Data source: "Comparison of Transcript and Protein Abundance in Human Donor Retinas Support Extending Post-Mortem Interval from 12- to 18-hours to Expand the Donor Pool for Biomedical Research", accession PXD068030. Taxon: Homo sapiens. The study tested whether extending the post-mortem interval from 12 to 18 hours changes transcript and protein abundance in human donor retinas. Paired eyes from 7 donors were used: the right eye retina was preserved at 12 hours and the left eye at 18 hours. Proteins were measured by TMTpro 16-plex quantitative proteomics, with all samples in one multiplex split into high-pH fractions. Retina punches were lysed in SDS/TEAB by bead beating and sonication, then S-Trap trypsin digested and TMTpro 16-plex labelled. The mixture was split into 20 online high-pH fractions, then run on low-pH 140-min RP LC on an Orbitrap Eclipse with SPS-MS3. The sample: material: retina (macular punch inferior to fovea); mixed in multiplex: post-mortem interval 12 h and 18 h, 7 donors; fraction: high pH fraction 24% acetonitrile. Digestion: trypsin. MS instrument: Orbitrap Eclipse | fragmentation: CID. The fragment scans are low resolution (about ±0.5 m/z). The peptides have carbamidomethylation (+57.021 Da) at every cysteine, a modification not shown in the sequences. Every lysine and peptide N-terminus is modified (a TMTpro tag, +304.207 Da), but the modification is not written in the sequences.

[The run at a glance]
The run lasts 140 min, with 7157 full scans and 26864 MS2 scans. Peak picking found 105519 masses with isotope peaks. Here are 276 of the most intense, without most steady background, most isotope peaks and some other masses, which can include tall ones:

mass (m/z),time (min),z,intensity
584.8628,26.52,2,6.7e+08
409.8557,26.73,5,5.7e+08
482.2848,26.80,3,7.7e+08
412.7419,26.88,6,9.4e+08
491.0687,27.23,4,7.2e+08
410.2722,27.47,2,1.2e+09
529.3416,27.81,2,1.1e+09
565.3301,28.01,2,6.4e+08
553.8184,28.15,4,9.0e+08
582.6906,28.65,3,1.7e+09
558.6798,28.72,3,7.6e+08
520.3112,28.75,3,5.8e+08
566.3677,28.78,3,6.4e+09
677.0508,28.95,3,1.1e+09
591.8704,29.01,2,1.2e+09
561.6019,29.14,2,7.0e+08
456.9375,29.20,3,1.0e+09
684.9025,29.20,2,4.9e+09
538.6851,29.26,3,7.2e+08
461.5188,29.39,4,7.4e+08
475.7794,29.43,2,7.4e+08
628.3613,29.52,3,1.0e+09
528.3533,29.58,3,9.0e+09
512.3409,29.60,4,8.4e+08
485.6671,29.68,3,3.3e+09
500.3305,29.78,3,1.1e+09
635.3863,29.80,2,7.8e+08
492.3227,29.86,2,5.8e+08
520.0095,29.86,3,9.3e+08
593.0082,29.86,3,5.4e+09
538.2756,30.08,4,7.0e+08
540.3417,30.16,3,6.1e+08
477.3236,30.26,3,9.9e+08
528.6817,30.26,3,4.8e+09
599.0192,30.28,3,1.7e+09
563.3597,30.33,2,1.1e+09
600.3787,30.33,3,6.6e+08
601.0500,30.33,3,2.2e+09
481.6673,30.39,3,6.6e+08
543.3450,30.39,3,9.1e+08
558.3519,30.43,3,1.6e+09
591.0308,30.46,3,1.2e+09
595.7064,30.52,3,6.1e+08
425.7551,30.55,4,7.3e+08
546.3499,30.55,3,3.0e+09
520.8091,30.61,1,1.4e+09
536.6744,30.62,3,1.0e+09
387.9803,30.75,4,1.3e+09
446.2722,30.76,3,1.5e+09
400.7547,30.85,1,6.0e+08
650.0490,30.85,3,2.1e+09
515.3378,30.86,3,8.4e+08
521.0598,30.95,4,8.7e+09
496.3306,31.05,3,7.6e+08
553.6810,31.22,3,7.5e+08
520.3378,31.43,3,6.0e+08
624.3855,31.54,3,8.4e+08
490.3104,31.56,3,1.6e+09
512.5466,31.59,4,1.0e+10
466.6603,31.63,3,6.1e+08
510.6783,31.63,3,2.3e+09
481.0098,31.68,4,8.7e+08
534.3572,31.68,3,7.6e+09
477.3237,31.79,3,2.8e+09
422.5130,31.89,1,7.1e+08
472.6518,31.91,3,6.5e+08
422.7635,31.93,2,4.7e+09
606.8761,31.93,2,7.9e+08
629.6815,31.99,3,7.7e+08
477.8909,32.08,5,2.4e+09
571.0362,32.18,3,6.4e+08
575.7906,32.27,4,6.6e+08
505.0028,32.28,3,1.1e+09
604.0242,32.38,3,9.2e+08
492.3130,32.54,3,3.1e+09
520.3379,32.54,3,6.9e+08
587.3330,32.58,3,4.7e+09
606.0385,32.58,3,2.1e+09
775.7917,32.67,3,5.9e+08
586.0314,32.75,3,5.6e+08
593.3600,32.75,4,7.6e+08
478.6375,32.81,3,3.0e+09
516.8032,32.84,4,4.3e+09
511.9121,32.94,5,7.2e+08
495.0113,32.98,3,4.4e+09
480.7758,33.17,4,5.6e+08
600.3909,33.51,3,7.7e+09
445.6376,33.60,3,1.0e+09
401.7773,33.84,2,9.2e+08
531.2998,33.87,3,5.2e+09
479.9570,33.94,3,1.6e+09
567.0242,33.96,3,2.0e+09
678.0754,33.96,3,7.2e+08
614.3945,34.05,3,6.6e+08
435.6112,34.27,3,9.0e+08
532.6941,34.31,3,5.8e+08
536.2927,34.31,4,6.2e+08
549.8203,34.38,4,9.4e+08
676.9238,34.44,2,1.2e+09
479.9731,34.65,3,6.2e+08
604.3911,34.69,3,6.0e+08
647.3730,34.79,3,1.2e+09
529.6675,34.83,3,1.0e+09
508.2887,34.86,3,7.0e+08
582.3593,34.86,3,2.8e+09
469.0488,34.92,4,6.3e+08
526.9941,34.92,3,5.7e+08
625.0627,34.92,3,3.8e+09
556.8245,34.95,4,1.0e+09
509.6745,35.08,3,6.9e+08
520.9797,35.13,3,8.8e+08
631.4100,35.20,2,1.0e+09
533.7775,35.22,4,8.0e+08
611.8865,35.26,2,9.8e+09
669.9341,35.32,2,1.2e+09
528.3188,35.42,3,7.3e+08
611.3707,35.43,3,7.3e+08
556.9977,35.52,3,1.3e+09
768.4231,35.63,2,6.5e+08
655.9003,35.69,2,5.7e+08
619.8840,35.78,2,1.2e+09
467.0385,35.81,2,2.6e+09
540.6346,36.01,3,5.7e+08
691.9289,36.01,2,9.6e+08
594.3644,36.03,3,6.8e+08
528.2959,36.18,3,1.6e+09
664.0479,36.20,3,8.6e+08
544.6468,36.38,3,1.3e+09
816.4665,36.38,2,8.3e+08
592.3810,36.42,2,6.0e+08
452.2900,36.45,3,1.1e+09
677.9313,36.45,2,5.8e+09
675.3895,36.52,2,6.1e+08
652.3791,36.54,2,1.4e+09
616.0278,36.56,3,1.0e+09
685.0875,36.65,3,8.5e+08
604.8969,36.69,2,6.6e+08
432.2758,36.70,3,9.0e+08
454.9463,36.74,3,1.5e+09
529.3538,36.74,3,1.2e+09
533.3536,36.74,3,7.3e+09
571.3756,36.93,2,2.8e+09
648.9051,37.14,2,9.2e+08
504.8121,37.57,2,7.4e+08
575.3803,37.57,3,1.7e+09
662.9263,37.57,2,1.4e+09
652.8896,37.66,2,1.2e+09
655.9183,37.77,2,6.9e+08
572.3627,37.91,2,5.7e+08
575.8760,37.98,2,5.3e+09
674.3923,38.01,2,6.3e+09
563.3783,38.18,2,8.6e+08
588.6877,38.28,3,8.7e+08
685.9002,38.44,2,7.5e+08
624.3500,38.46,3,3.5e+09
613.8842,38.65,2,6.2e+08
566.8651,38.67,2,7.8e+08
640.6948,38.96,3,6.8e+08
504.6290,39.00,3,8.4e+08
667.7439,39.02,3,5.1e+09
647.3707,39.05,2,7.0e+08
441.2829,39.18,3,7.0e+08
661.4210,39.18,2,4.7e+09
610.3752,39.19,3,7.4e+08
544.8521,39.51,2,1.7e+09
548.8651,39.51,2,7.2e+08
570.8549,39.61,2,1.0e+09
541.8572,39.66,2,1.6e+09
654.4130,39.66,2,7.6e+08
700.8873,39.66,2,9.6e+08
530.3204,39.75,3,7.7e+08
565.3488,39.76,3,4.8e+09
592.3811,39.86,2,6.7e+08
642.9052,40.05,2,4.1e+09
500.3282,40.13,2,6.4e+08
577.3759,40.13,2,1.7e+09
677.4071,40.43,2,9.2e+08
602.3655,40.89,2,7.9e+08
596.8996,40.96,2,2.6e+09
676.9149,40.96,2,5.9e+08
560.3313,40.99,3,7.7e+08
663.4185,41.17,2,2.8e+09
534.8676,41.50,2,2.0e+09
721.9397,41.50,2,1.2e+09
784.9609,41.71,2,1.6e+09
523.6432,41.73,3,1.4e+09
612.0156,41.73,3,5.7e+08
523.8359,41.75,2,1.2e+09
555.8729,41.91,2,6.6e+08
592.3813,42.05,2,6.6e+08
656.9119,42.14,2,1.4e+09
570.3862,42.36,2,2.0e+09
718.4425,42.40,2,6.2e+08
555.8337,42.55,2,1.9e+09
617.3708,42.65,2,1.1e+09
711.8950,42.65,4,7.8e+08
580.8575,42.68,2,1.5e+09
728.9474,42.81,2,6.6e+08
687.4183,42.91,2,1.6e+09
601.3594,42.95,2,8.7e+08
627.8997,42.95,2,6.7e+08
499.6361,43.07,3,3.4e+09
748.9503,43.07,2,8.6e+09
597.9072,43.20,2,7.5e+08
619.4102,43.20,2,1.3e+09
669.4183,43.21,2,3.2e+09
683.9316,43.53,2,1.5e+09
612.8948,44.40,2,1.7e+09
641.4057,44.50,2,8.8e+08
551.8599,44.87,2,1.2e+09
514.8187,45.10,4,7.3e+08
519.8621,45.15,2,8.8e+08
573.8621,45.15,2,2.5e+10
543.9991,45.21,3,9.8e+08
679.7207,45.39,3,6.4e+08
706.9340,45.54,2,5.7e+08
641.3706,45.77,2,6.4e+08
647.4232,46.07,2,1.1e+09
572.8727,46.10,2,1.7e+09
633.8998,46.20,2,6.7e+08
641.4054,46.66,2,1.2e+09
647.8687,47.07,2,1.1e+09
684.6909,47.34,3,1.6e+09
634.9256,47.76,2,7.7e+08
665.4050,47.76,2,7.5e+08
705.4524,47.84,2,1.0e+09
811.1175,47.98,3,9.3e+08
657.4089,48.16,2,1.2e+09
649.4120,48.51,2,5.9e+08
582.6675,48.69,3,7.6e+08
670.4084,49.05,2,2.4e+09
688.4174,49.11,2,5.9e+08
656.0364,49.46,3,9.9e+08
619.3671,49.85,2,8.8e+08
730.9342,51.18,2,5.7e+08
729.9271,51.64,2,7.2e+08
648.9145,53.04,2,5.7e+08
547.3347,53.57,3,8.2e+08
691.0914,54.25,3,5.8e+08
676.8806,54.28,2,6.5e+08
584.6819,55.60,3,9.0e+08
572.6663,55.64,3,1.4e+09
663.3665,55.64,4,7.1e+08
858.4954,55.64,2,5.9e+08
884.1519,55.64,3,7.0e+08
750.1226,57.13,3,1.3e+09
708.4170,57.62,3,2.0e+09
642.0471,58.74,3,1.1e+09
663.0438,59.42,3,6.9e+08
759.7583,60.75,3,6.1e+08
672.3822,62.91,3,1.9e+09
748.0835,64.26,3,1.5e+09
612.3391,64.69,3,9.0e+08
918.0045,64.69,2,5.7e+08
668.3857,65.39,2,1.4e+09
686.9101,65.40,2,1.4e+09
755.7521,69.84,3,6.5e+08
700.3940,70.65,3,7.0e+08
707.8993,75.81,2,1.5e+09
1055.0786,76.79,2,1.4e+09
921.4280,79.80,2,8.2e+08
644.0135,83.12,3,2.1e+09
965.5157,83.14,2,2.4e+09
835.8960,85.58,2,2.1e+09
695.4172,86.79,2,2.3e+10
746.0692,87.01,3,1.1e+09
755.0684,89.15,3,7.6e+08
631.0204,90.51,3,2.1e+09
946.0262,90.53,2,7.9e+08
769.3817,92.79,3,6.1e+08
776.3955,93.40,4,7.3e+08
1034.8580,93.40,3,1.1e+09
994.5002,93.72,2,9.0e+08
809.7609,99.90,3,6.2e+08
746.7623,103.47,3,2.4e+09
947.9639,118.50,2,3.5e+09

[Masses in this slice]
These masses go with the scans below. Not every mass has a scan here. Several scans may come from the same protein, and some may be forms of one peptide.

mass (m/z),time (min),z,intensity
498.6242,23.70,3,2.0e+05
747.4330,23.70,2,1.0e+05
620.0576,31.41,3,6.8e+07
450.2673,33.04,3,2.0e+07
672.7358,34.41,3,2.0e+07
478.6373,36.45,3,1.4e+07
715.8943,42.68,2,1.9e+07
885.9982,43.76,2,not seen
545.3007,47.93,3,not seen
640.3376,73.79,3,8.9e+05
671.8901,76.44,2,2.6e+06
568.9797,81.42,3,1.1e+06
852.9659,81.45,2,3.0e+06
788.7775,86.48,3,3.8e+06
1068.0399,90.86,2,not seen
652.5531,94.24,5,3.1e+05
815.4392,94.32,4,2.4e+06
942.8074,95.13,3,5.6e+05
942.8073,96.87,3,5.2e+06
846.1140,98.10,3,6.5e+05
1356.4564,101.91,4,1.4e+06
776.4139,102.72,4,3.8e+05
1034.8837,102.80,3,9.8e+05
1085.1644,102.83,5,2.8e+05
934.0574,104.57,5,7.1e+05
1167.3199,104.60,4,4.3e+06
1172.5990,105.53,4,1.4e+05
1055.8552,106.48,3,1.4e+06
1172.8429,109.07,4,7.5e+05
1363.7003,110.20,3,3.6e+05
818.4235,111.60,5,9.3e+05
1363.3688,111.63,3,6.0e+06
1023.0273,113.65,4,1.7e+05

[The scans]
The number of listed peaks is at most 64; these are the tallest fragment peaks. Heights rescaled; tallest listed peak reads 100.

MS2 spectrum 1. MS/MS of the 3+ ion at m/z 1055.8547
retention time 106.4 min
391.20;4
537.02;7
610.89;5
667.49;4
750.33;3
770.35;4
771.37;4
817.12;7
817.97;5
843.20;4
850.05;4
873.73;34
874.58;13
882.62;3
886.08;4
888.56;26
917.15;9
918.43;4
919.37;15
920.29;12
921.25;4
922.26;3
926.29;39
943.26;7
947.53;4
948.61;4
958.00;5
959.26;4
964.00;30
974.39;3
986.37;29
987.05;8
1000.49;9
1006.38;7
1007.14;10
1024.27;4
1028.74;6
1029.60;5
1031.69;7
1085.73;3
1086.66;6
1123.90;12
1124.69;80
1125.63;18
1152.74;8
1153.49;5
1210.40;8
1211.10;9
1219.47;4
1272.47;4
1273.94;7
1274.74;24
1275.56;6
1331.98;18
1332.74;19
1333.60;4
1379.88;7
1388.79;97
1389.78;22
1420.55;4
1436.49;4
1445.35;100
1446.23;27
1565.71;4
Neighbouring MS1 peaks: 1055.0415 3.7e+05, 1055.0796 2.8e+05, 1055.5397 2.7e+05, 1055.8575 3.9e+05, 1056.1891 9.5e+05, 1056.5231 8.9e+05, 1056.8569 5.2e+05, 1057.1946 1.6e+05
Annotation: y3 391.20 | b12^2 817.12 | b13^2 873.73 | y15^2 917.15 | y8 919.37 | b15^2 986.37 | b17^2 1123.90 | b19^2 1210.40 | b9 1219.47 | b21^2 1331.98 | b10 1332.74 | b10 13C 1333.60 | y12 1420.55
Candidates, best first: {"EGPEGANLFIYHLPQEFGDQDLLQM": 0.90, "EGPEGANLFIYHLPQEFGDQDILQM": 0.10}
The sequence fits with Ile and with Leu.

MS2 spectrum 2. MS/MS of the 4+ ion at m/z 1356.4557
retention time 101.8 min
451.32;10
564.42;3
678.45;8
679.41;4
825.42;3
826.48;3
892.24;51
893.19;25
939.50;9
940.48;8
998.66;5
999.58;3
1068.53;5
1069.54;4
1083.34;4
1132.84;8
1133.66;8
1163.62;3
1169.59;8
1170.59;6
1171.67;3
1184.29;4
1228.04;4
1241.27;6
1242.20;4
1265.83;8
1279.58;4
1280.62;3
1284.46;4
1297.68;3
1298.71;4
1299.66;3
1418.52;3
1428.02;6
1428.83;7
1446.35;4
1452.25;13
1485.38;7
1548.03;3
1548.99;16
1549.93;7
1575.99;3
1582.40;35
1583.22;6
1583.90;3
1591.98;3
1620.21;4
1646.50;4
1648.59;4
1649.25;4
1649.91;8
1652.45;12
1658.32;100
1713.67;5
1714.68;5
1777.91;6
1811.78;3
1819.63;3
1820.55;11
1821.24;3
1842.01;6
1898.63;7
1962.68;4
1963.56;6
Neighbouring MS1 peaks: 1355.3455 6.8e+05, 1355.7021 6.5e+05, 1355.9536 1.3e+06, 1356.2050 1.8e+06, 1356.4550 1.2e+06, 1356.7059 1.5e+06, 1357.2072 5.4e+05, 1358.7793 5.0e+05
Annotation: y1 451.32 | y2 564.42 | y3 678.45 | y3 13C 679.41 | y4 825.42 | b10^2 892.24 | y5 939.50 | y6 1068.53 | y6 13C 1069.54 | b15^2 1132.84 | y7 1169.59 | y7 13C 1170.59 | y8 1297.68 | b21^2 1428.02 | b24^2 1591.98 | b25^2 1648.59 | y28^2 1713.67 | y30^2 1819.63
Candidates, best first: {"YQGLQQQEAKPDGLVTDSSAELQSLEQQLEEAQTENFNIK at M+3": 0.60, "YQGLQQQ(deam)EAKPDGLVTDSSAELQSLEQQLEEAQTENFNIK at M+2": 0.05, "YQ(deam)GLQQQEAKPDGLVTDSSAELQSLEQQLEEAQTENFNIK at M+2": 0.05, "YQGLQQ(deam)QEAKPDGLVTDSSAELQSLEQQLEEAQTENFNIK at M+2": 0.05}
A deamidated peptide is hard to tell from a heavier isotope of the unmodified one.

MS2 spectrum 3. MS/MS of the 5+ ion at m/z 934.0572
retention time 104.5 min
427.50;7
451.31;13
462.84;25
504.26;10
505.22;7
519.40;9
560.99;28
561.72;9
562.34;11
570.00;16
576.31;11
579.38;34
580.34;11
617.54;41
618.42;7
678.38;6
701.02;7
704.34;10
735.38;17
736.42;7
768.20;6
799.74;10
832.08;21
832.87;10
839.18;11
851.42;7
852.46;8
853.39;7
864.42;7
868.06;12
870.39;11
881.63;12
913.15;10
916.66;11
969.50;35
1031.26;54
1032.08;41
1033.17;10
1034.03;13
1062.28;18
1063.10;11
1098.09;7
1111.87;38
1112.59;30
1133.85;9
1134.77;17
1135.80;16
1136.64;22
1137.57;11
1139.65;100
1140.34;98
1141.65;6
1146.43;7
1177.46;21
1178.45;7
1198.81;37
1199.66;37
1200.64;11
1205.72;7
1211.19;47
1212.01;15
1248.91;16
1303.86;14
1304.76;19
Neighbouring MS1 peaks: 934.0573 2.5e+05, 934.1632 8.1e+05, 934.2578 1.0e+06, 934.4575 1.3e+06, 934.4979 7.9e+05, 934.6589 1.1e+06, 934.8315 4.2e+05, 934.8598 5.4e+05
Annotation: y4 504.26 | b3 576.31 | y5 617.54 | y5 13C 618.42 | y6 704.34 | y7 851.42 | y18^2 1031.26 | b17^2 1134.77 | y29^3 1139.65 | b18^2 1198.81 | b20^2 1303.86
Candidates, best first: {"EAAYNAITLPEEFHDFDQPLPDLDDIDVAQQFSLNQSR": 0.90}

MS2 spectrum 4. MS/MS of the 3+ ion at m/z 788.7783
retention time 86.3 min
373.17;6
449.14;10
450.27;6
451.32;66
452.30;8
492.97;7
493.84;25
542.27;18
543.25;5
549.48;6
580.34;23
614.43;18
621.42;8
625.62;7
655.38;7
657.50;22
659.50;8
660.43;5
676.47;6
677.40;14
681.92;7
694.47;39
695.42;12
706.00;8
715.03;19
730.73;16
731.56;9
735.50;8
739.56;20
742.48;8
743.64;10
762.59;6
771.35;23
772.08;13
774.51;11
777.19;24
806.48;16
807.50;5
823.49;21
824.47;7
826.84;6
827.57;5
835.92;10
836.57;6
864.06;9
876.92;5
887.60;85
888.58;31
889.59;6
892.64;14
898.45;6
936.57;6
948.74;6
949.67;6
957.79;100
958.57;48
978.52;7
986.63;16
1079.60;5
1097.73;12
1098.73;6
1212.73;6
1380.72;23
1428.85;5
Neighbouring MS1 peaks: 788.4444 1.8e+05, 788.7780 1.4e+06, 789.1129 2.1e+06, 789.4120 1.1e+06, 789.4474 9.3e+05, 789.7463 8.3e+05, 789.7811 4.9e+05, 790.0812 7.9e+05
Annotation: y1 451.32 | y1 13C 452.30 | b7^2 549.48 | y2 580.34 | b9^2 657.50 | b3 659.50 | y3-18 676.47 | y3-17 677.40 | y9-18^2 681.92 | y3 694.47 | y3 13C 695.42 | b10-18^2 706.00 | b10^2 715.03 | y10^2 739.56 | b11-18^2 762.59 | b11^2 771.35 | b4 774.51 | y4-17 806.48 | y4-17 13C 807.50 | y4 823.49 | y4 13C 824.47 | b12^2 835.92 | b5 887.60 | b5 13C 888.58 | y5 936.57 | b14^2 957.79 | b7 1097.73 | b7 13C 1098.73 | b8 1212.73 | y9 1380.72 | b10 1428.85
Candidates, best first: {"QLLDLPLDTDLENEK": 0.99}

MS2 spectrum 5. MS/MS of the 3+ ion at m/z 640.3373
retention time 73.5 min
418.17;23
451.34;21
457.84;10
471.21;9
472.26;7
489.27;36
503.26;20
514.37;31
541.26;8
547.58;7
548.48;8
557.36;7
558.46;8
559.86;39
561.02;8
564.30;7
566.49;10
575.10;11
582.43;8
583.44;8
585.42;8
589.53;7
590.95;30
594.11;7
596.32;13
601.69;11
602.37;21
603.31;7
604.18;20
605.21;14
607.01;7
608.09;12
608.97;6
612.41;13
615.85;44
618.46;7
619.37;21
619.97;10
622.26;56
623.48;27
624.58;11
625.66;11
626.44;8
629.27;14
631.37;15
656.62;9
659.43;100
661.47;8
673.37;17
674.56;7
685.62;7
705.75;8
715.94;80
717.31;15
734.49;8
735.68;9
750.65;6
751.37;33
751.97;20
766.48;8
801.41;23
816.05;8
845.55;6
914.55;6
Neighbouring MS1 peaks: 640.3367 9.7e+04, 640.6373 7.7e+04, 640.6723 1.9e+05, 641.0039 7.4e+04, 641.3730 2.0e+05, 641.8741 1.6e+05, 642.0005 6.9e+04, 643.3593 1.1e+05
Annotation: y3 418.17 | y8^2 457.84 | y4-18 471.21 | y4 489.27 | b7^2 559.86 | y10^2 601.69 | y5 602.37 | y5 13C 603.31 | b9^2 659.43 | y6 673.37 | y6 13C 674.56 | b10^2 715.94 | b4 717.31 | b11^2 751.37 | y7 801.41 | b12^2 816.05 | b5 845.55 | y8 914.55
Candidates, best first: {"DSPIQCIQAIAENR": 0.99}

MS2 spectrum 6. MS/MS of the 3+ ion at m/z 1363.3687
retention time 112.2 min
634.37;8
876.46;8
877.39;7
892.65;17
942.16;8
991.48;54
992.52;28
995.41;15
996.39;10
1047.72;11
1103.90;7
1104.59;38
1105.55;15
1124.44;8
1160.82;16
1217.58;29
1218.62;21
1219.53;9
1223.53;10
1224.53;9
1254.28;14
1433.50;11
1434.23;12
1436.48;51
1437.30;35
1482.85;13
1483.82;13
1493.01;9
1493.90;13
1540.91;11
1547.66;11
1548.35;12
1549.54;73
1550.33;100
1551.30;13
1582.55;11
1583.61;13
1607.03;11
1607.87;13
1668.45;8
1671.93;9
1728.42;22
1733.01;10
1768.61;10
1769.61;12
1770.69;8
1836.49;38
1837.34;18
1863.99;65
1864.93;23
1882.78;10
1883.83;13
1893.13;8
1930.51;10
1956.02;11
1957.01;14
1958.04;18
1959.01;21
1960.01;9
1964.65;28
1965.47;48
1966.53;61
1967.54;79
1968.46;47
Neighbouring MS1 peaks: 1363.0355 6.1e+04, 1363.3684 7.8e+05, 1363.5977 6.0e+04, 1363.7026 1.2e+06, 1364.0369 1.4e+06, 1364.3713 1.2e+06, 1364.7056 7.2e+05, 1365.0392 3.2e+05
Annotation: b3 634.37 | b5 876.46 | b13^2 892.65 | b14^2 942.16 | b6 991.48 | b6 13C 992.52 | y8 995.41 | y8 13C 996.39 | b16^2 1047.72 | b7 1104.59 | b7 13C 1105.55 | y9 1124.44 | b18^2 1160.82 | b8 or y21^2 1217.58 | y10 1223.53 | y10 13C 1224.53 | b23^2 1433.50 | y25^2 1436.48 | b24^2 1482.85 | y26^2 1493.01 | b25^2 1547.66 | y27^2 1549.54 | y13 1582.55 | y13 13C 1583.61 | y28^2 1607.03 | y15 1768.61 | y15 13C 1769.61
Candidates, best first: {"LSELEDLLPSRPEVPNIIGETEEVELQEFDSTR": 0.90}

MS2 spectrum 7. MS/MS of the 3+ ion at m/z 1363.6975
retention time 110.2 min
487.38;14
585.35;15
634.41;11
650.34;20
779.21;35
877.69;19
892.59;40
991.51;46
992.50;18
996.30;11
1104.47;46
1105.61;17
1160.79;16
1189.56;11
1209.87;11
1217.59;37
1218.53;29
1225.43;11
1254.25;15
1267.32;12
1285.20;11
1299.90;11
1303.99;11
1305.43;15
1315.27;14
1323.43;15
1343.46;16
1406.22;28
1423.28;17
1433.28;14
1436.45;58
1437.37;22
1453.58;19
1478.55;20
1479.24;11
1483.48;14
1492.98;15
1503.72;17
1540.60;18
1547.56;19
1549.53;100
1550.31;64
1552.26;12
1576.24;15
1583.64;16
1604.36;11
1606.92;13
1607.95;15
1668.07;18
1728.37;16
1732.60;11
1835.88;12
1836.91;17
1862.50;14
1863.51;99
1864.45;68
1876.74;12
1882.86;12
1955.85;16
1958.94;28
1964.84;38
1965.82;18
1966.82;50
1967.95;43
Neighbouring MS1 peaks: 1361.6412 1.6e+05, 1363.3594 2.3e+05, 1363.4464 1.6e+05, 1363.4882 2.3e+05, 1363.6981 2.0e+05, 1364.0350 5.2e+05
Annotation: b3 634.41 | b11^2 779.21 | b13^2 892.59 | b6 991.51 | b6 13C 992.50 | y8 996.30 | b18^2 1160.79 | b8 1217.59 | b8 13C 1218.53 | b21^2 1303.99 | b23^2 1433.28 | y25^2 1436.45 | y26^2 1492.98 | b25^2 1547.56 | y27^2 1549.53 | y13 1583.64 | y30^2 1728.37 | y16 or b14 1882.86
Candidates, best first: {"LSELEDLLPSRPEVPNIIGETEEVELQ(deam)EFDSTR": 0.25, "LSELEDLLPSRPEVPN(deam)IIGETEEVELQEFDSTR": 0.05, "LSELEDLLPSRPEVPNIIGETEEVELQEFDSTR(cit)": 0.05}
The peaks do not settle the modification site.

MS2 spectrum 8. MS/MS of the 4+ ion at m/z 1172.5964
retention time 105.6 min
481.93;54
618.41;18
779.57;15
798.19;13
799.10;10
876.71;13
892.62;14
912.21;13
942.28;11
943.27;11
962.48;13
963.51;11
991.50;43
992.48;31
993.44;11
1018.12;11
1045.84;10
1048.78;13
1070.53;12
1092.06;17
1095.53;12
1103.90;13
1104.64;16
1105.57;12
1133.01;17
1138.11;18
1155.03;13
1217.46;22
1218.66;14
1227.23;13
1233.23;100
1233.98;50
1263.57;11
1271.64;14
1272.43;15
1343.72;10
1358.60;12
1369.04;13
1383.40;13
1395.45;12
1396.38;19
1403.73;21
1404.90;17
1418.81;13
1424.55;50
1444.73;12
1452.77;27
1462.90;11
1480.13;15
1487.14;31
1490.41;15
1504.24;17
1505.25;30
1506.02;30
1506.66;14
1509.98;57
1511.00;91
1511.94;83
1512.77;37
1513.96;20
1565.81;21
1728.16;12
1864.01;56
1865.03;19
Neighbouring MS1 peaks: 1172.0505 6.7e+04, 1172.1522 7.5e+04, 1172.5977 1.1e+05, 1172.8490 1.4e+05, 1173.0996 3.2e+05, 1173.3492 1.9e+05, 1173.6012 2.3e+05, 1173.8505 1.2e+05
Compared with scan 6, this peptide measures about 599.27 Da heavier. The peaks in common include that scan's b6, b7, b13^2 and b14^2.
Annotation: y10^2 481.93 | y7 618.41 | b11^2 779.57 | y15^2 798.19 | b13^2 892.62 | y17^2 912.21 | b14^2 942.28 | y10 962.48 | b6 991.50 | b6 13C 992.48 | b7 1104.64 | b7 13C 1105.57 | y34^3 1233.23 | b22^2 1369.04 | y27^2 1452.77 | b39^3 1505.25 | y29^2 1565.81
Candidates, best first: {"LSELEDLLPSRPEVPNIIGETEEVELQEFDSTRGSGGGQR": 0.90}

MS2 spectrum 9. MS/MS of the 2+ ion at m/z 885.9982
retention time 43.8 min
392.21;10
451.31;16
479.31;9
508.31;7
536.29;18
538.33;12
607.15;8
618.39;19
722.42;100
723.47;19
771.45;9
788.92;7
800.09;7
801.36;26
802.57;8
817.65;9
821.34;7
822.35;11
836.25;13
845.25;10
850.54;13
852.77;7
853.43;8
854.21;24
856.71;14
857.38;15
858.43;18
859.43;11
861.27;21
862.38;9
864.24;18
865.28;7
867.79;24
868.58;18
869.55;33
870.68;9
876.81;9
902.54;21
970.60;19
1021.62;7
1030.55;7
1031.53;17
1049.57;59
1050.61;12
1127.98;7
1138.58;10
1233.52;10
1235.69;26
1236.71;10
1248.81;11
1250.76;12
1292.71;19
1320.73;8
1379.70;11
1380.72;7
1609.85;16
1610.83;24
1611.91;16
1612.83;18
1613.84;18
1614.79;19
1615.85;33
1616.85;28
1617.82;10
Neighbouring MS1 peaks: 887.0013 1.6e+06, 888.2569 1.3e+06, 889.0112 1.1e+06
Annotation: b1 392.21 | y1 or a2 451.31 | b2 479.31 | a3 508.31 | b3 536.29 | y2 538.33 | y9^2 618.39 | y4 722.42 | y4 13C 723.47 | b6 801.36 | y5 869.55 | y5 13C 870.68 | b7 902.54 | y6 970.60 | a8 1021.62 | b8-18 1031.53 | b8 1049.57 | b8 13C 1050.61 | y8 1138.58 | b10 1233.52 | y9 1235.69 | y9 13C 1236.71 | y10 1292.71 | b11 1320.73 | y11 1379.70 | y11 13C 1380.72
Candidates, best first: {"SSGPPATFPSSK": 0.99}

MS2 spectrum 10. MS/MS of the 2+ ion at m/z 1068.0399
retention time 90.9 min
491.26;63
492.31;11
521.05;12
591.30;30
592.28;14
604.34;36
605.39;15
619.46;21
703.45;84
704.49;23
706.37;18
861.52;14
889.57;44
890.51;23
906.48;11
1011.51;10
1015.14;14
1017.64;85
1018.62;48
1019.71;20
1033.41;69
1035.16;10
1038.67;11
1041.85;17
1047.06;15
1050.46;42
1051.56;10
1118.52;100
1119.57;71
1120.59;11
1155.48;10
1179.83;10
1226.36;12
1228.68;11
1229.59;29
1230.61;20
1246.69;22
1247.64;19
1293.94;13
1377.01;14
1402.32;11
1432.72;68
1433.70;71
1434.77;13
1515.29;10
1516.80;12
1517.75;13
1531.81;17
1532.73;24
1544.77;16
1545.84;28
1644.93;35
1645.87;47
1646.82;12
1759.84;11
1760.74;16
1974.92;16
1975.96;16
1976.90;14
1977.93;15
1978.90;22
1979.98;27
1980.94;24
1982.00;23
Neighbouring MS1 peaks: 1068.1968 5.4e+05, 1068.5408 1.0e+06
Annotation: b2 491.26 | b2 13C 492.31 | y5 591.30 | y5 13C 592.28 | b3 604.34 | b3 13C 605.39 | b4 703.45 | b4 13C 704.49 | y6 706.37 | a5 861.52 | b5 889.57 | b5 13C 890.51 | b6 1017.64 | b6 13C 1018.62 | y9 1118.52 | y9 13C 1119.57 | y10-18 1228.68 | y10-17 1229.59 | y10-17 13C 1230.61 | y10 1246.69 | y10 13C 1247.64 | y11 1432.72 | y11 13C 1433.70 | a10 1516.80 | y12 1531.81 | b10 1544.77 | y13 1644.93 | y14 1759.84
Candidates, best first: {"ADLVWQPWEDLESSR": 0.99}

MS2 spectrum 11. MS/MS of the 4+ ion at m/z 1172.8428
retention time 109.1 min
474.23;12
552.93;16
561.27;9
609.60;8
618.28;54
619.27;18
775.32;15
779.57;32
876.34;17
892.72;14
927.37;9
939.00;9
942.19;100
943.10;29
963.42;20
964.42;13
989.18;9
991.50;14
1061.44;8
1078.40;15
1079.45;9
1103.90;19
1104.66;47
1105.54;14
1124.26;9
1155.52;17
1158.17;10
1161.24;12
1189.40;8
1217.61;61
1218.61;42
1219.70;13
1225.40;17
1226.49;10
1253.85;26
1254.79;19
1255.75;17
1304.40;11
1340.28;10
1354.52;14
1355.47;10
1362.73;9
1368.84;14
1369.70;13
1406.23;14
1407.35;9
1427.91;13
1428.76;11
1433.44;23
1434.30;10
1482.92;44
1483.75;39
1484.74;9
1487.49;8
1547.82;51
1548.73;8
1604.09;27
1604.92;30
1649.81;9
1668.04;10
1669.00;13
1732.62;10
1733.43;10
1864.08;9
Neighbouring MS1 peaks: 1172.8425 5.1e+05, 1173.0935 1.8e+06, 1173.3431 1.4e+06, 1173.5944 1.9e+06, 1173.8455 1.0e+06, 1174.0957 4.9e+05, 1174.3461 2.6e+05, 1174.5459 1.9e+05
Relative to scan 8, this peptide measures about 0.99 Da heavier. Recurring here: that scan's b6, b11^2, b13^2, b14^2, b22^2 and y7.
Annotation: y5 474.23 | b7^2 552.93 | y6 561.27 | y7 618.28 | y7 13C 619.27 | y8 775.32 | b11^2 779.57 | y9 876.34 | b13^2 892.72 | b14^2 942.19 | y10 963.42 | y10 13C 964.42 | b6 991.50 | y11-17 1061.44 | y11 1078.40 | y11 13C 1079.45 | y32^3 1158.17 | b19^2 1189.40 | b8 1217.61 | b8 13C 1218.61 | y12 1225.40 | y12 13C 1226.49 | b20^2 1253.85 | b21^2 1304.40 | y13 1354.52 | y13 13C 1355.47 | b22^2 1368.84 | b23^2 1433.44 | b24^2 1482.92 | b26^2 1604.09 | b27^2 1668.04 | b28^2 1732.62
Candidates, best first: {"LSELEDLLPSRPEVPNIIGETEEVELQEFDSTR(cit)GSGGGQR": 0.90}

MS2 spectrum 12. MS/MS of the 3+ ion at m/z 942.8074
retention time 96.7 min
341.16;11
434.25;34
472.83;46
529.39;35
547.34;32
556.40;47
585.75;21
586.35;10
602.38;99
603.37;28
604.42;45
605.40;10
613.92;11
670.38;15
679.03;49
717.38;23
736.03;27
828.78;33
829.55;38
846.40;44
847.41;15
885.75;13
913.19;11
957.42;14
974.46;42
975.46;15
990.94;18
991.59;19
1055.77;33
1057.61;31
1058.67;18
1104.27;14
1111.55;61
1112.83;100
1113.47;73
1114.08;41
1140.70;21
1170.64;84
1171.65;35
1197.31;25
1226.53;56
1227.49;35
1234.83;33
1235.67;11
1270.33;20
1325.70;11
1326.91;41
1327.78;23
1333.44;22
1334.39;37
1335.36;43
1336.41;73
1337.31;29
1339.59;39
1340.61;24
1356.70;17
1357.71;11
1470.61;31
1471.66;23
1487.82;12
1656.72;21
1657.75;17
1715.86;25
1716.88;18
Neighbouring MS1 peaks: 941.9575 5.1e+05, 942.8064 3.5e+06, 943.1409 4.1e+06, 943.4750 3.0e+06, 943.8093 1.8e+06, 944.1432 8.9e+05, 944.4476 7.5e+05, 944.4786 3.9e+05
Annotation: y3-18 341.16 | b1 434.25 | b2-18 or b7^2 529.39 | b2 547.34 | y10^2 556.40 | b3-18 586.35 | y6 602.38 | y6 13C 603.37 | b3 604.42 | b3 13C 605.40 | y11^2 613.92 | y12^2 670.38 | y7 717.38 | y13^2 736.03 | y14^2 828.78 | b5 829.55 | y8 846.40 | y8 13C 847.41 | y15^2 885.75 | y9-17 957.42 | y9 974.46 | y9 13C 975.46 | b15^2 1055.77 | b7 1057.61 | b7 13C 1058.67 | b16-18^2 1104.27 | y10 1111.55 | b16^2 1113.47 | y20^2 1140.70 | b8 1170.64 | b8 13C 1171.65 | y21^2 1197.31 | y11 1226.53 | y11 13C 1227.49 | b19^2 1234.83 | b20^2 1270.33 | b21^2 1326.91 | y12 1339.59 | y12 13C 1340.61 | b9 1356.70 | b9 13C 1357.71 | y13 1470.61 | y13 13C 1471.66 | b10 1487.82 | y14 1656.72 | y14 13C 1657.75 | b12 1715.86 | b12 13C 1716.88
Candidates, best first: {"ELGPQDLLWMLDHQEDGGEALR": 0.99}

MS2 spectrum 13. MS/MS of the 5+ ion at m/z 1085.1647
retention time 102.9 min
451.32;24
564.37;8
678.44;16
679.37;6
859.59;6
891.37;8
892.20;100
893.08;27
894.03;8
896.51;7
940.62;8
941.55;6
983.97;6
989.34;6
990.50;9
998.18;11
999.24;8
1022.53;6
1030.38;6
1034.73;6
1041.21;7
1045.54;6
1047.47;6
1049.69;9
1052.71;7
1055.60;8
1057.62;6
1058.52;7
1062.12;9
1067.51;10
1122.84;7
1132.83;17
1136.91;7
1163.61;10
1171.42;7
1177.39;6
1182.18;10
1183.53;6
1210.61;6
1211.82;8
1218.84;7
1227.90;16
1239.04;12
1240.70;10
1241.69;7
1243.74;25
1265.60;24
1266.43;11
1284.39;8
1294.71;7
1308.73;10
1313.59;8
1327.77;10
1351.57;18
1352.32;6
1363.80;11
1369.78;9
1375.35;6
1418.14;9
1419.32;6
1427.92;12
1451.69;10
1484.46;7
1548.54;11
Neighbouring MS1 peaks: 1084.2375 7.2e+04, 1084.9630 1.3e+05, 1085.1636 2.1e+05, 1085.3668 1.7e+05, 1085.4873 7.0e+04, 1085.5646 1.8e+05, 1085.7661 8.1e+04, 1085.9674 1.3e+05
Annotation: y1 451.32 | y2 564.37 | y3 678.44 | y3 13C 679.37 | b10^2 892.20 | b12^2 998.18 | b6 1022.53 | b15^2 1132.83 | y17^2 1163.61 | y18^2 1227.90 | b17^2 1240.70 | b19^2 1327.77 | y9 1369.78 | y22^2 or b21^2 1427.92 | b22^2 1484.46 | b23^2 1548.54
Candidates, best first: {"YQGLQQQEAKPDGLVTDSSAELQSLEQQLEEAQTEN(deam)FNIK at M+1": 0.40, "YQGLQQQEAKPDGLVTDSSAELQSLEQQLEEAQTENFN(deam)IK at M+1": 0.30, "YQGLQQQEAKPDGLVTDSSAELQSLEQQLEEAQTENFNIK at M+2": 0.05, "YQGLQQQEAKPDGLVTDSSAELQSLEQQLEEAQ(deam)TENFNIK at M+1": 0.05}
A deamidated peptide is hard to tell from a heavier isotope of the unmodified one.

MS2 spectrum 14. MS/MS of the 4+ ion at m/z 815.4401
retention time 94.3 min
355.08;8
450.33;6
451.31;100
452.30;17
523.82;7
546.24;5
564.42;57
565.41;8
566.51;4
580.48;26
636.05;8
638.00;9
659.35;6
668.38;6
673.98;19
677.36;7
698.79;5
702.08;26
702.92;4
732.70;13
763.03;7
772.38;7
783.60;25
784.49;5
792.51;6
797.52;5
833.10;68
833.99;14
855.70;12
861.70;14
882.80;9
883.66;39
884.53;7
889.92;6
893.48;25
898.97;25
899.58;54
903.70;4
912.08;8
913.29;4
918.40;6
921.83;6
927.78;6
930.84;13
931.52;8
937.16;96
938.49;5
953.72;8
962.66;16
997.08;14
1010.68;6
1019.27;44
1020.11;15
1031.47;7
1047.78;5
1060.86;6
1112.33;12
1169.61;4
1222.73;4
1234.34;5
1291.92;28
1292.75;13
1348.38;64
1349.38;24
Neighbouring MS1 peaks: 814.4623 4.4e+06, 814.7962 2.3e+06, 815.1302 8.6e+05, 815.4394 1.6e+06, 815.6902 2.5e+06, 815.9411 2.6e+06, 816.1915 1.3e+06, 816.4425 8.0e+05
Annotation: y1 451.31 | y1 13C 452.30 | b7^2 523.82 | y2 564.42 | y2 13C 565.41 | b8^2 580.48 | b9^2 638.00 | y9^2 668.38 | y3 677.36 | b10^2 702.08 | b11^2 783.60 | y4 792.51 | b12^2 833.10 | b5 861.70 | b13^2 883.66 | b14^2 912.08 | b15-18^2 953.72 | b15^2 962.66 | b16^2 1019.27 | b17^2 1047.78 | b18^2 1112.33 | b19^2 1169.61 | y8 1222.73 | b21^2 1291.92 | b22^2 1348.38
Candidates, best first: {"RAEISNAIDQYVTGTIGEDEDLIK": 0.99}

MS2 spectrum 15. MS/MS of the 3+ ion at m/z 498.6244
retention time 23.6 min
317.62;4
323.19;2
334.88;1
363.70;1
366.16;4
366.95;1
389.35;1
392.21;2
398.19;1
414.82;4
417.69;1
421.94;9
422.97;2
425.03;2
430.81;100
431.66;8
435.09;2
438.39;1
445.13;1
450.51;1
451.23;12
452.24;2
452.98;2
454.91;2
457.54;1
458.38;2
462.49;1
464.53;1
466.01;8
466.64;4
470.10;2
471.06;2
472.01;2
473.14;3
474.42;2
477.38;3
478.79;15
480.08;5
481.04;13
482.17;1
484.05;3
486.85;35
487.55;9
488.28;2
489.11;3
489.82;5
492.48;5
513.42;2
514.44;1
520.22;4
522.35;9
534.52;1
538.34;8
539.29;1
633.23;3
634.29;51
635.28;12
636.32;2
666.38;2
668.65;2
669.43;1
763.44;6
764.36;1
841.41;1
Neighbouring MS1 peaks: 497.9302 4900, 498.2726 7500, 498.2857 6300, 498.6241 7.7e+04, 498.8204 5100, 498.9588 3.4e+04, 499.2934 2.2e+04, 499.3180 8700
Annotation: b4^2 366.16 | b1 392.21 | b5^2 414.82 | y5-18^2 421.94 | y5^2 430.81 | y1 451.23 | y1 13C 452.24 | b6^2 or y6-18^2 478.79 | y6^2 487.55 | b2 520.22 | b7^2 522.35 | y2 538.34 | y2 13C 539.29 | b3 634.29 | b3 13C 635.28 | y3 666.38 | y4 763.44 | y4 13C 764.36
Candidates, best first: {"SQNPPQSK": 0.99}

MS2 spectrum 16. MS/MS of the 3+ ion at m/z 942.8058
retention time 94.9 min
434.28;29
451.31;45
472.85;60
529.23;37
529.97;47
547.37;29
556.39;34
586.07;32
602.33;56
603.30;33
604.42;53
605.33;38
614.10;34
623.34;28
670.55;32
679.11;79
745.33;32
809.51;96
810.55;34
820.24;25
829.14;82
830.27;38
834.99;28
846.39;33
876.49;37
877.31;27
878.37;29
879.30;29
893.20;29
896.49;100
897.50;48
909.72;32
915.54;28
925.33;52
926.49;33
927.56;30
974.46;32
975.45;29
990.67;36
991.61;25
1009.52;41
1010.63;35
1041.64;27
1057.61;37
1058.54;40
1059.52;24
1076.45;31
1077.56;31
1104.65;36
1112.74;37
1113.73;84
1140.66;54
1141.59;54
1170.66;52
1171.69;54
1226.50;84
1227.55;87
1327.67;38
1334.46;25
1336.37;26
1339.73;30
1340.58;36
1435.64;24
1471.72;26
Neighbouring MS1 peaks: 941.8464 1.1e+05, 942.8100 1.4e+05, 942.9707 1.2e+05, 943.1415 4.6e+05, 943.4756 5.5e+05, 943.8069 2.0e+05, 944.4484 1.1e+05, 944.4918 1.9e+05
Same precursor as scan 12, but 2 min earlier. The peaks in common include scan 12's y6, y8, y9, y11, y11^2, y12^2, y14^2 and y20^2.
Annotation: b1 434.28 | b2 547.37 | y6 602.33 | b3 604.42 | y11^2 614.10 | y12^2 670.55 | y14^2 829.14 | y8 846.39 | y9 974.46 | b7 1057.61 | y20^2 1140.66 | b17^2 1141.59 | b8 1170.66 | y11 1226.50 | y12 or b9-17 1339.73
Candidates, best first: {"ELGPQDLLWMLDHQEDGGEALR": 0.99}

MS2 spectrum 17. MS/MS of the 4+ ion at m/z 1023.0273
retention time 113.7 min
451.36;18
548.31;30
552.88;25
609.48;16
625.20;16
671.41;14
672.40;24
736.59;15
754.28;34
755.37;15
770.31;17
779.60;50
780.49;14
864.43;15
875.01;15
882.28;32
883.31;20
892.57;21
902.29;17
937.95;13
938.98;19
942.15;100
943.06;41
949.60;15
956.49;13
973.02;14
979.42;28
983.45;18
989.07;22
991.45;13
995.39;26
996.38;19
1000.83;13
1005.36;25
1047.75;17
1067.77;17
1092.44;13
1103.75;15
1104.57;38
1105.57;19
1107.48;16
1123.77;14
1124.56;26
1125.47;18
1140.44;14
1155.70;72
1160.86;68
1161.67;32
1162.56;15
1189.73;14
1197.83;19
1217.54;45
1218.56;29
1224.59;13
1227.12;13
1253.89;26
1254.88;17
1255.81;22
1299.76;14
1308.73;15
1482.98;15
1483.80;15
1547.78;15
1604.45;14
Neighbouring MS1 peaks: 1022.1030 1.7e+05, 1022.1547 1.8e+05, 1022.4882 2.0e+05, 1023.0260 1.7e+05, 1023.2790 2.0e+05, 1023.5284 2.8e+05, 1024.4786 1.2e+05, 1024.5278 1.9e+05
Annotation: y5 625.20 | y6 754.28 | y6 13C 755.37 | b11^2 779.60 | y7 882.28 | y7 13C 883.31 | b13^2 892.57 | b14^2 942.15 | b6 991.45 | y8 995.39 | y8 13C 996.38 | b16^2 1047.75 | y19^2 1103.75 | b7 1104.57 | b7 13C 1105.57 | y9-17 1107.48 | y9 1124.56 | y9 13C 1125.47 | b18^2 1160.86 | y21^2 or b8 1217.54 | b20^2 1253.89 | b24^2 1482.98 | b25^2 1547.78
Candidates, best first: {"LSELEDLLPSRPEVPNIIGETEEVELQEFDSTR at M+1": 0.70, "LSELEDLLPSRPEVPN(deam)IIGETEEVELQEFDSTR": 0.15}

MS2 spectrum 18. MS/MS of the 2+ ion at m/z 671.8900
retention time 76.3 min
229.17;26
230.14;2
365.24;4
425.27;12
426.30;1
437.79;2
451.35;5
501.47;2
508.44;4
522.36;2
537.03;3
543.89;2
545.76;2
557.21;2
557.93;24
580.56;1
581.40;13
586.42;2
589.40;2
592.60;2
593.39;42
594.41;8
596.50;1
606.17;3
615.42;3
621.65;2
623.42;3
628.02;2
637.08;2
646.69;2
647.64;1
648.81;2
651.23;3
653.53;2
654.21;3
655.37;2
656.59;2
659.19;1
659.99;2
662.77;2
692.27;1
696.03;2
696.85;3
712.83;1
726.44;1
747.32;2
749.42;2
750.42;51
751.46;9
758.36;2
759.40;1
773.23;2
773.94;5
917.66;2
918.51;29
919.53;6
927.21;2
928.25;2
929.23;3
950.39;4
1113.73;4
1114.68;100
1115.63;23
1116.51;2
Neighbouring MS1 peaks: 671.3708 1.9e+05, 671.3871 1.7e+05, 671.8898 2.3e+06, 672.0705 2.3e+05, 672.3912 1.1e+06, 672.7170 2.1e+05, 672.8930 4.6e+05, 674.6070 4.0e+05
Annotation: y2 229.17 | y4 425.27 | y4 13C 426.30 | y6 593.39 | y6 13C 594.41 | a3 623.42 | b3 651.23 | b4 750.42 | b4 13C 751.46 | b6 918.51 | b6 13C 919.53 | b8 1114.68 | b8 13C 1115.63
Candidates, best first: {"MSQVPAPVPL": 0.60}

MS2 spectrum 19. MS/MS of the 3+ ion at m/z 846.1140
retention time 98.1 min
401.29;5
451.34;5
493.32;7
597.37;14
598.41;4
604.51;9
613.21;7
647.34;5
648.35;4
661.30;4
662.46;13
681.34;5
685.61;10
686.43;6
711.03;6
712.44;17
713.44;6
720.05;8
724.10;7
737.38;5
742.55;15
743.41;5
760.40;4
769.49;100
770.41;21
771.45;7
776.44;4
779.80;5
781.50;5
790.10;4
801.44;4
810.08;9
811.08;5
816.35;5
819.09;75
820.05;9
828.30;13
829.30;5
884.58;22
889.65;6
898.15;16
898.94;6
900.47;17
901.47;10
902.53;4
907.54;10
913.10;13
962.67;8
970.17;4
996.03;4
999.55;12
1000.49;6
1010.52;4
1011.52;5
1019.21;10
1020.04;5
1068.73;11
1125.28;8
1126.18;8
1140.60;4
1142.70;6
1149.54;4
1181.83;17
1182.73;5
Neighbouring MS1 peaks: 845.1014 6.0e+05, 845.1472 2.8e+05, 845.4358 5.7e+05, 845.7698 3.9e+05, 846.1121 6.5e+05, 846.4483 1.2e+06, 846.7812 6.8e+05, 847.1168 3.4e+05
Annotation: y3 401.29 | b2 493.32 | y5 597.37 | y5 13C 598.41 | b10^2 662.46 | y6 712.44 | y6 13C 713.44 | b11^2 720.05 | b4 737.38 | y7 769.49 | y7 13C 770.41 | b5-18 776.44 | b13-18^2 810.08 | b13^2 819.09 | b14^2 884.58 | y8 900.47 | y8 13C 901.47 | b6 907.54 | b15^2 913.10 | y9 999.55 | y9 13C 1000.49 | b17^2 1019.21 | b18^2 1068.73 | b19^2 1125.28 | b20^2 1181.83
Candidates, best first: {"STPFGLDSDVDVVMGDPVLLR": 0.90}

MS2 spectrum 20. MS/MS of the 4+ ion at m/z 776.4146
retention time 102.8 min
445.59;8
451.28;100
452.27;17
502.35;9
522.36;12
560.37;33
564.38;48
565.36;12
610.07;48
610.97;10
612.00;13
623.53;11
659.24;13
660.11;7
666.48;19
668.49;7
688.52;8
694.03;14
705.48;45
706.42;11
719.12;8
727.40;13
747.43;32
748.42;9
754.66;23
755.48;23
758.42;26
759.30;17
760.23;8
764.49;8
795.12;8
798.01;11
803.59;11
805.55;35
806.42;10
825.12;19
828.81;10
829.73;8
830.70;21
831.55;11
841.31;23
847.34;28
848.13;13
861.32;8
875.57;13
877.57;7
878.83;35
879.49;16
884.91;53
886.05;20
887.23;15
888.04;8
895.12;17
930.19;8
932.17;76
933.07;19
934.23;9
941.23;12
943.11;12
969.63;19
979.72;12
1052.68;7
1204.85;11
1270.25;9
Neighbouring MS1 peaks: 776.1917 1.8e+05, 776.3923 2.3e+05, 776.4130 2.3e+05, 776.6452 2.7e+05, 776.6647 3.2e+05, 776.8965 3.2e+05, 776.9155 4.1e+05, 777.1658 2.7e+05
Compared with scan 14, the neutral mass is about 156.10 Da lighter. Shared peaks include scan 14's y1, y2 and y9^2. Moved by the same mass, divided by the ion's charge: that scan's b5 to 705.48 (b4 here), b13^2 to 805.55 (b12^2 here), b15^2 to 884.91 (b14^2 here), b16^2 to 941.23 (b15^2 here), b17^2 to 969.63 (b16^2 here).
Annotation: y1 451.28 | y1 13C 452.27 | y2 564.38 | y2 13C 565.36 | y8^2 612.00 | y9^2 668.49 | b4 705.48 | b4 13C 706.42 | y10^2 719.12 | y11^2 747.43 | y12^2 798.01 | b12^2 805.55 | b13-18^2 825.12 | y13^2 847.34 | b14-18^2 875.57 | b14^2 884.91 | b15-18^2 932.17 | b15^2 941.23 | b16^2 969.63 | b21^2 1270.25
Candidates, best first: {"AEISNAIDQYVTGTIGEDEDLIK": 0.90}

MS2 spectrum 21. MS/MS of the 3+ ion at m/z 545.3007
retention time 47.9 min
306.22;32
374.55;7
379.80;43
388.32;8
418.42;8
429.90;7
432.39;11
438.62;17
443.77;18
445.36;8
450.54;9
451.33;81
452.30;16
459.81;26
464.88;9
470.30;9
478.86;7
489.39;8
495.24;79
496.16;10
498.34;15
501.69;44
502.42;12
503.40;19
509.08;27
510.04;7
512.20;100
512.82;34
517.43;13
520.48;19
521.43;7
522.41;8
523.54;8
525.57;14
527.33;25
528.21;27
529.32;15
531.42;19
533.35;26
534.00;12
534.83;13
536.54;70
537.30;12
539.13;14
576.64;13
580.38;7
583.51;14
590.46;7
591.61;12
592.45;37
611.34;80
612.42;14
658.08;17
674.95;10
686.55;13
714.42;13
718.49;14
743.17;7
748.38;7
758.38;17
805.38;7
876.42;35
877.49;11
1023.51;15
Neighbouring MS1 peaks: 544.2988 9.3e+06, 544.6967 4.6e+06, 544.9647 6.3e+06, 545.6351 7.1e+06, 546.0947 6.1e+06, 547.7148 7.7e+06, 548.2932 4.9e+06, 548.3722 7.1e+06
Annotation: y2^2 306.22 | b4^2 374.55 | y3^2 379.80 | b1 418.42 | b5-18^2 429.90 | b5^2 438.62 | y4^2 443.77 | y1 451.33 | y1 13C 452.30 | y5^2 501.69 | b6-18^2 503.40 | b6^2 512.20 | b7^2 592.45 | y2 611.34 | y2 13C 612.42 | b4 748.38 | y3 758.38 | b5 876.42 | b5 13C 877.49 | b6 1023.51
Candidates, best first: {"LQSDQFCK": 0.99}

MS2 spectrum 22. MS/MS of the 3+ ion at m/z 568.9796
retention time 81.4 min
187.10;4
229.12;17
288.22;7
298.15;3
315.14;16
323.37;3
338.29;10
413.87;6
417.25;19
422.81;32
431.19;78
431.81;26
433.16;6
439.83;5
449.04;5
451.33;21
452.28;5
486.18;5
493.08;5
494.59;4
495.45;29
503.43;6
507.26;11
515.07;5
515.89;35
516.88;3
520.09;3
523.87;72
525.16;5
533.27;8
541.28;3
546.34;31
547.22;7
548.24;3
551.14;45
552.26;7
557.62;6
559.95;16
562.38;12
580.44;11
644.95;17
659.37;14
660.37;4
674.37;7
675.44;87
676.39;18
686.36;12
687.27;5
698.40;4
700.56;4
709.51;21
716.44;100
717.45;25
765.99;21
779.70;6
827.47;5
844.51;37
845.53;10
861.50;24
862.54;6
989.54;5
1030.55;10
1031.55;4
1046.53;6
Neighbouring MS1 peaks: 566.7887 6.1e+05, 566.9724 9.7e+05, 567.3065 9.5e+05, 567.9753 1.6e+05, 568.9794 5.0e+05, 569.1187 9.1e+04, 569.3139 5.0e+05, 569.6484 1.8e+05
Annotation: y2 288.22 | b3^2 338.29 | y3 417.25 | y7^2 422.81 | b5^2 495.45 | y8-17^2 or y8-18^2 507.26 | y8^2 515.89 | b6^2 523.87 | y4 546.34 | y4 13C 547.22 | b2 562.38 | b7^2 580.44 | b8^2 644.95 | y5 659.37 | y5 13C 660.37 | b3 675.44 | b3 13C 676.39 | y6-18 698.40 | b9^2 709.51 | y6 716.44 | y6 13C 717.45 | b10^2 765.99 | y7-17 827.47 | y7 844.51 | y7 13C 845.53 | b4 861.50 | b4 13C 862.54 | b5 989.54 | y8 1030.55 | y8 13C 1031.55 | b6 1046.53
Candidates, best first: {"QELWQGLEELR": 0.99}

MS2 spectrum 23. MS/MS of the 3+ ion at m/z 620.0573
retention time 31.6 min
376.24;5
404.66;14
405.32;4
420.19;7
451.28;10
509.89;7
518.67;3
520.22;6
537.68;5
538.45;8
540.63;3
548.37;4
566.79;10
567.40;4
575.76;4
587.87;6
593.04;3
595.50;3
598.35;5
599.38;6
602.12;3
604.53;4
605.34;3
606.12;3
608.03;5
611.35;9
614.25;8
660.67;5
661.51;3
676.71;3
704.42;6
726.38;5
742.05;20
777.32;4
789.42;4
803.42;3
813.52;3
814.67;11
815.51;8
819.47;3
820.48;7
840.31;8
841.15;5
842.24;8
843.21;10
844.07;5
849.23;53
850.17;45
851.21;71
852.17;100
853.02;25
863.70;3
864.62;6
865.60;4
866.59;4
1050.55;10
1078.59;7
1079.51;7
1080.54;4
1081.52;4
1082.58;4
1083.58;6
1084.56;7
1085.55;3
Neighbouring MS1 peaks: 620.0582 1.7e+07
Annotation: b1 376.24 | b2^2 404.66 | y1 451.28 | y2 538.45 | b5^2 566.79 | parent-18^3 614.25 | y4 726.38 | y8^2 742.05 | y5 840.31 | y5 13C 841.15 | y7 1050.55
Candidates, best first: {"AKPLNTSSK": 0.98}

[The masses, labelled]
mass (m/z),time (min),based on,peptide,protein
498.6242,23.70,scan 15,SQNPPQSK,CELF1 (or a close relative)
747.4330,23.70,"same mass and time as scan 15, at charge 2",SQNPPQSK,CELF1 (or a close relative)
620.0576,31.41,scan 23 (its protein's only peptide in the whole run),AKPLNTSSK,NT5DC1 (rests on one peptide)
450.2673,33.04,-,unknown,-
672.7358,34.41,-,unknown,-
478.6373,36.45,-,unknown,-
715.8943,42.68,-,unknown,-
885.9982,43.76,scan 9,SSGPPATFPSSK,OGDHL
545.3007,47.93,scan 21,LQSDQFCK,GSTM3
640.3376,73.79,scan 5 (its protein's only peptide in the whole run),DSPIQCIQAIAENR,LTF (rests on one peptide)
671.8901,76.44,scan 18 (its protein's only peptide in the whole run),MSQVPAPVPL (uncertain),"SRRM2, if the peptide is right (rests on one peptide)"
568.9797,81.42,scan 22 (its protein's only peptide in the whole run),QELWQGLEELR,PPP2R5B (rests on one peptide)
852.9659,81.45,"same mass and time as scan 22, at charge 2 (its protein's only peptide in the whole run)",QELWQGLEELR,PPP2R5B (rests on one peptide)
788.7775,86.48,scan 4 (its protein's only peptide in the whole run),QLLDLPLDTDLENEK,ZW10 (rests on one peptide)
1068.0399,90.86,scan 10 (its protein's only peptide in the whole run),ADLVWQPWEDLESSR,MIDEAS (rests on one peptide)
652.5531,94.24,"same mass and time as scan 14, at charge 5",RAEISNAIDQYVTGTIGEDEDLIK,ATIC
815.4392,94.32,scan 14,RAEISNAIDQYVTGTIGEDEDLIK,ATIC
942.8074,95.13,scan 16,ELGPQDLLWMLDHQEDGGEALR,FCSK
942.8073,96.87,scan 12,ELGPQDLLWMLDHQEDGGEALR,FCSK
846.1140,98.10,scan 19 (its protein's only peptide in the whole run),STPFGLDSDVDVVMGDPVLLR,CAMSAP3 (rests on one peptide)
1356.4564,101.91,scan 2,YQGLQQQEAKPDGLVTDSSAELQSLEQQLEEAQTENFNIK at M+3 (uncertain),"EEA1, if the peptide is right"
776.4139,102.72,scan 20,AEISNAIDQYVTGTIGEDEDLIK,ATIC
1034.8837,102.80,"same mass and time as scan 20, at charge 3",AEISNAIDQYVTGTIGEDEDLIK,ATIC
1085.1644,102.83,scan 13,YQGLQQQEAKPDGLVTDSSAELQSLEQQLEEAQTEN(deam)FNIK at M+1 (uncertain),EEA1
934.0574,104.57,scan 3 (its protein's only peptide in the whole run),EAAYNAITLPEEFHDFDQPLPDLDDIDVAQQFSLNQSR,RAD21 (rests on one peptide)
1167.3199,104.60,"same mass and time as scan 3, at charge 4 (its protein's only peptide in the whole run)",EAAYNAITLPEEFHDFDQPLPDLDDIDVAQQFSLNQSR,RAD21 (rests on one peptide)
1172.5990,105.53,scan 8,LSELEDLLPSRPEVPNIIGETEEVELQEFDSTRGSGGGQR,DNAJA2
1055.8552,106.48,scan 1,EGPEGANLFIYHLPQEFGDQDLLQM,CELF1 (or a close relative)
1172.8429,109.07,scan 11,LSELEDLLPSRPEVPNIIGETEEVELQEFDSTR(cit)GSGGGQR,DNAJA2
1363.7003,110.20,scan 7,LSELEDLLPSRPEVPNIIGETEEVELQ(deam)EFDSTR (only a guess),"DNAJA2, if the peptide is right"
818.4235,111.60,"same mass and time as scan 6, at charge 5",LSELEDLLPSRPEVPNIIGETEEVELQEFDSTR,DNAJA2
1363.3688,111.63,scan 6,LSELEDLLPSRPEVPNIIGETEEVELQEFDSTR,DNAJA2
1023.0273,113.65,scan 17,LSELEDLLPSRPEVPNIIGETEEVELQEFDSTR at M+1 (modification uncertain),DNAJA2

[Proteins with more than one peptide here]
- Scans 1 and 15: 2 peptides of CUGBP Elav-like family member 1 (CELF1, Q92879). These scans cover residues 52-59 and 396-420 of its 486 residues. Each could also come from a close relative.
- Scans 6, 8, 11 and 17: 2 peptides of DnaJ homolog subfamily A member 2 (DNAJA2, O60884). These scans cover residues 348-387 of its 412 residues. Scan 7 may belong here too.
- Scans 14 and 20: 2 peptides of Bifunctional purine biosynthesis protein ATIC (ATIC, P31939). These scans cover residues 484-507 of its 592 residues.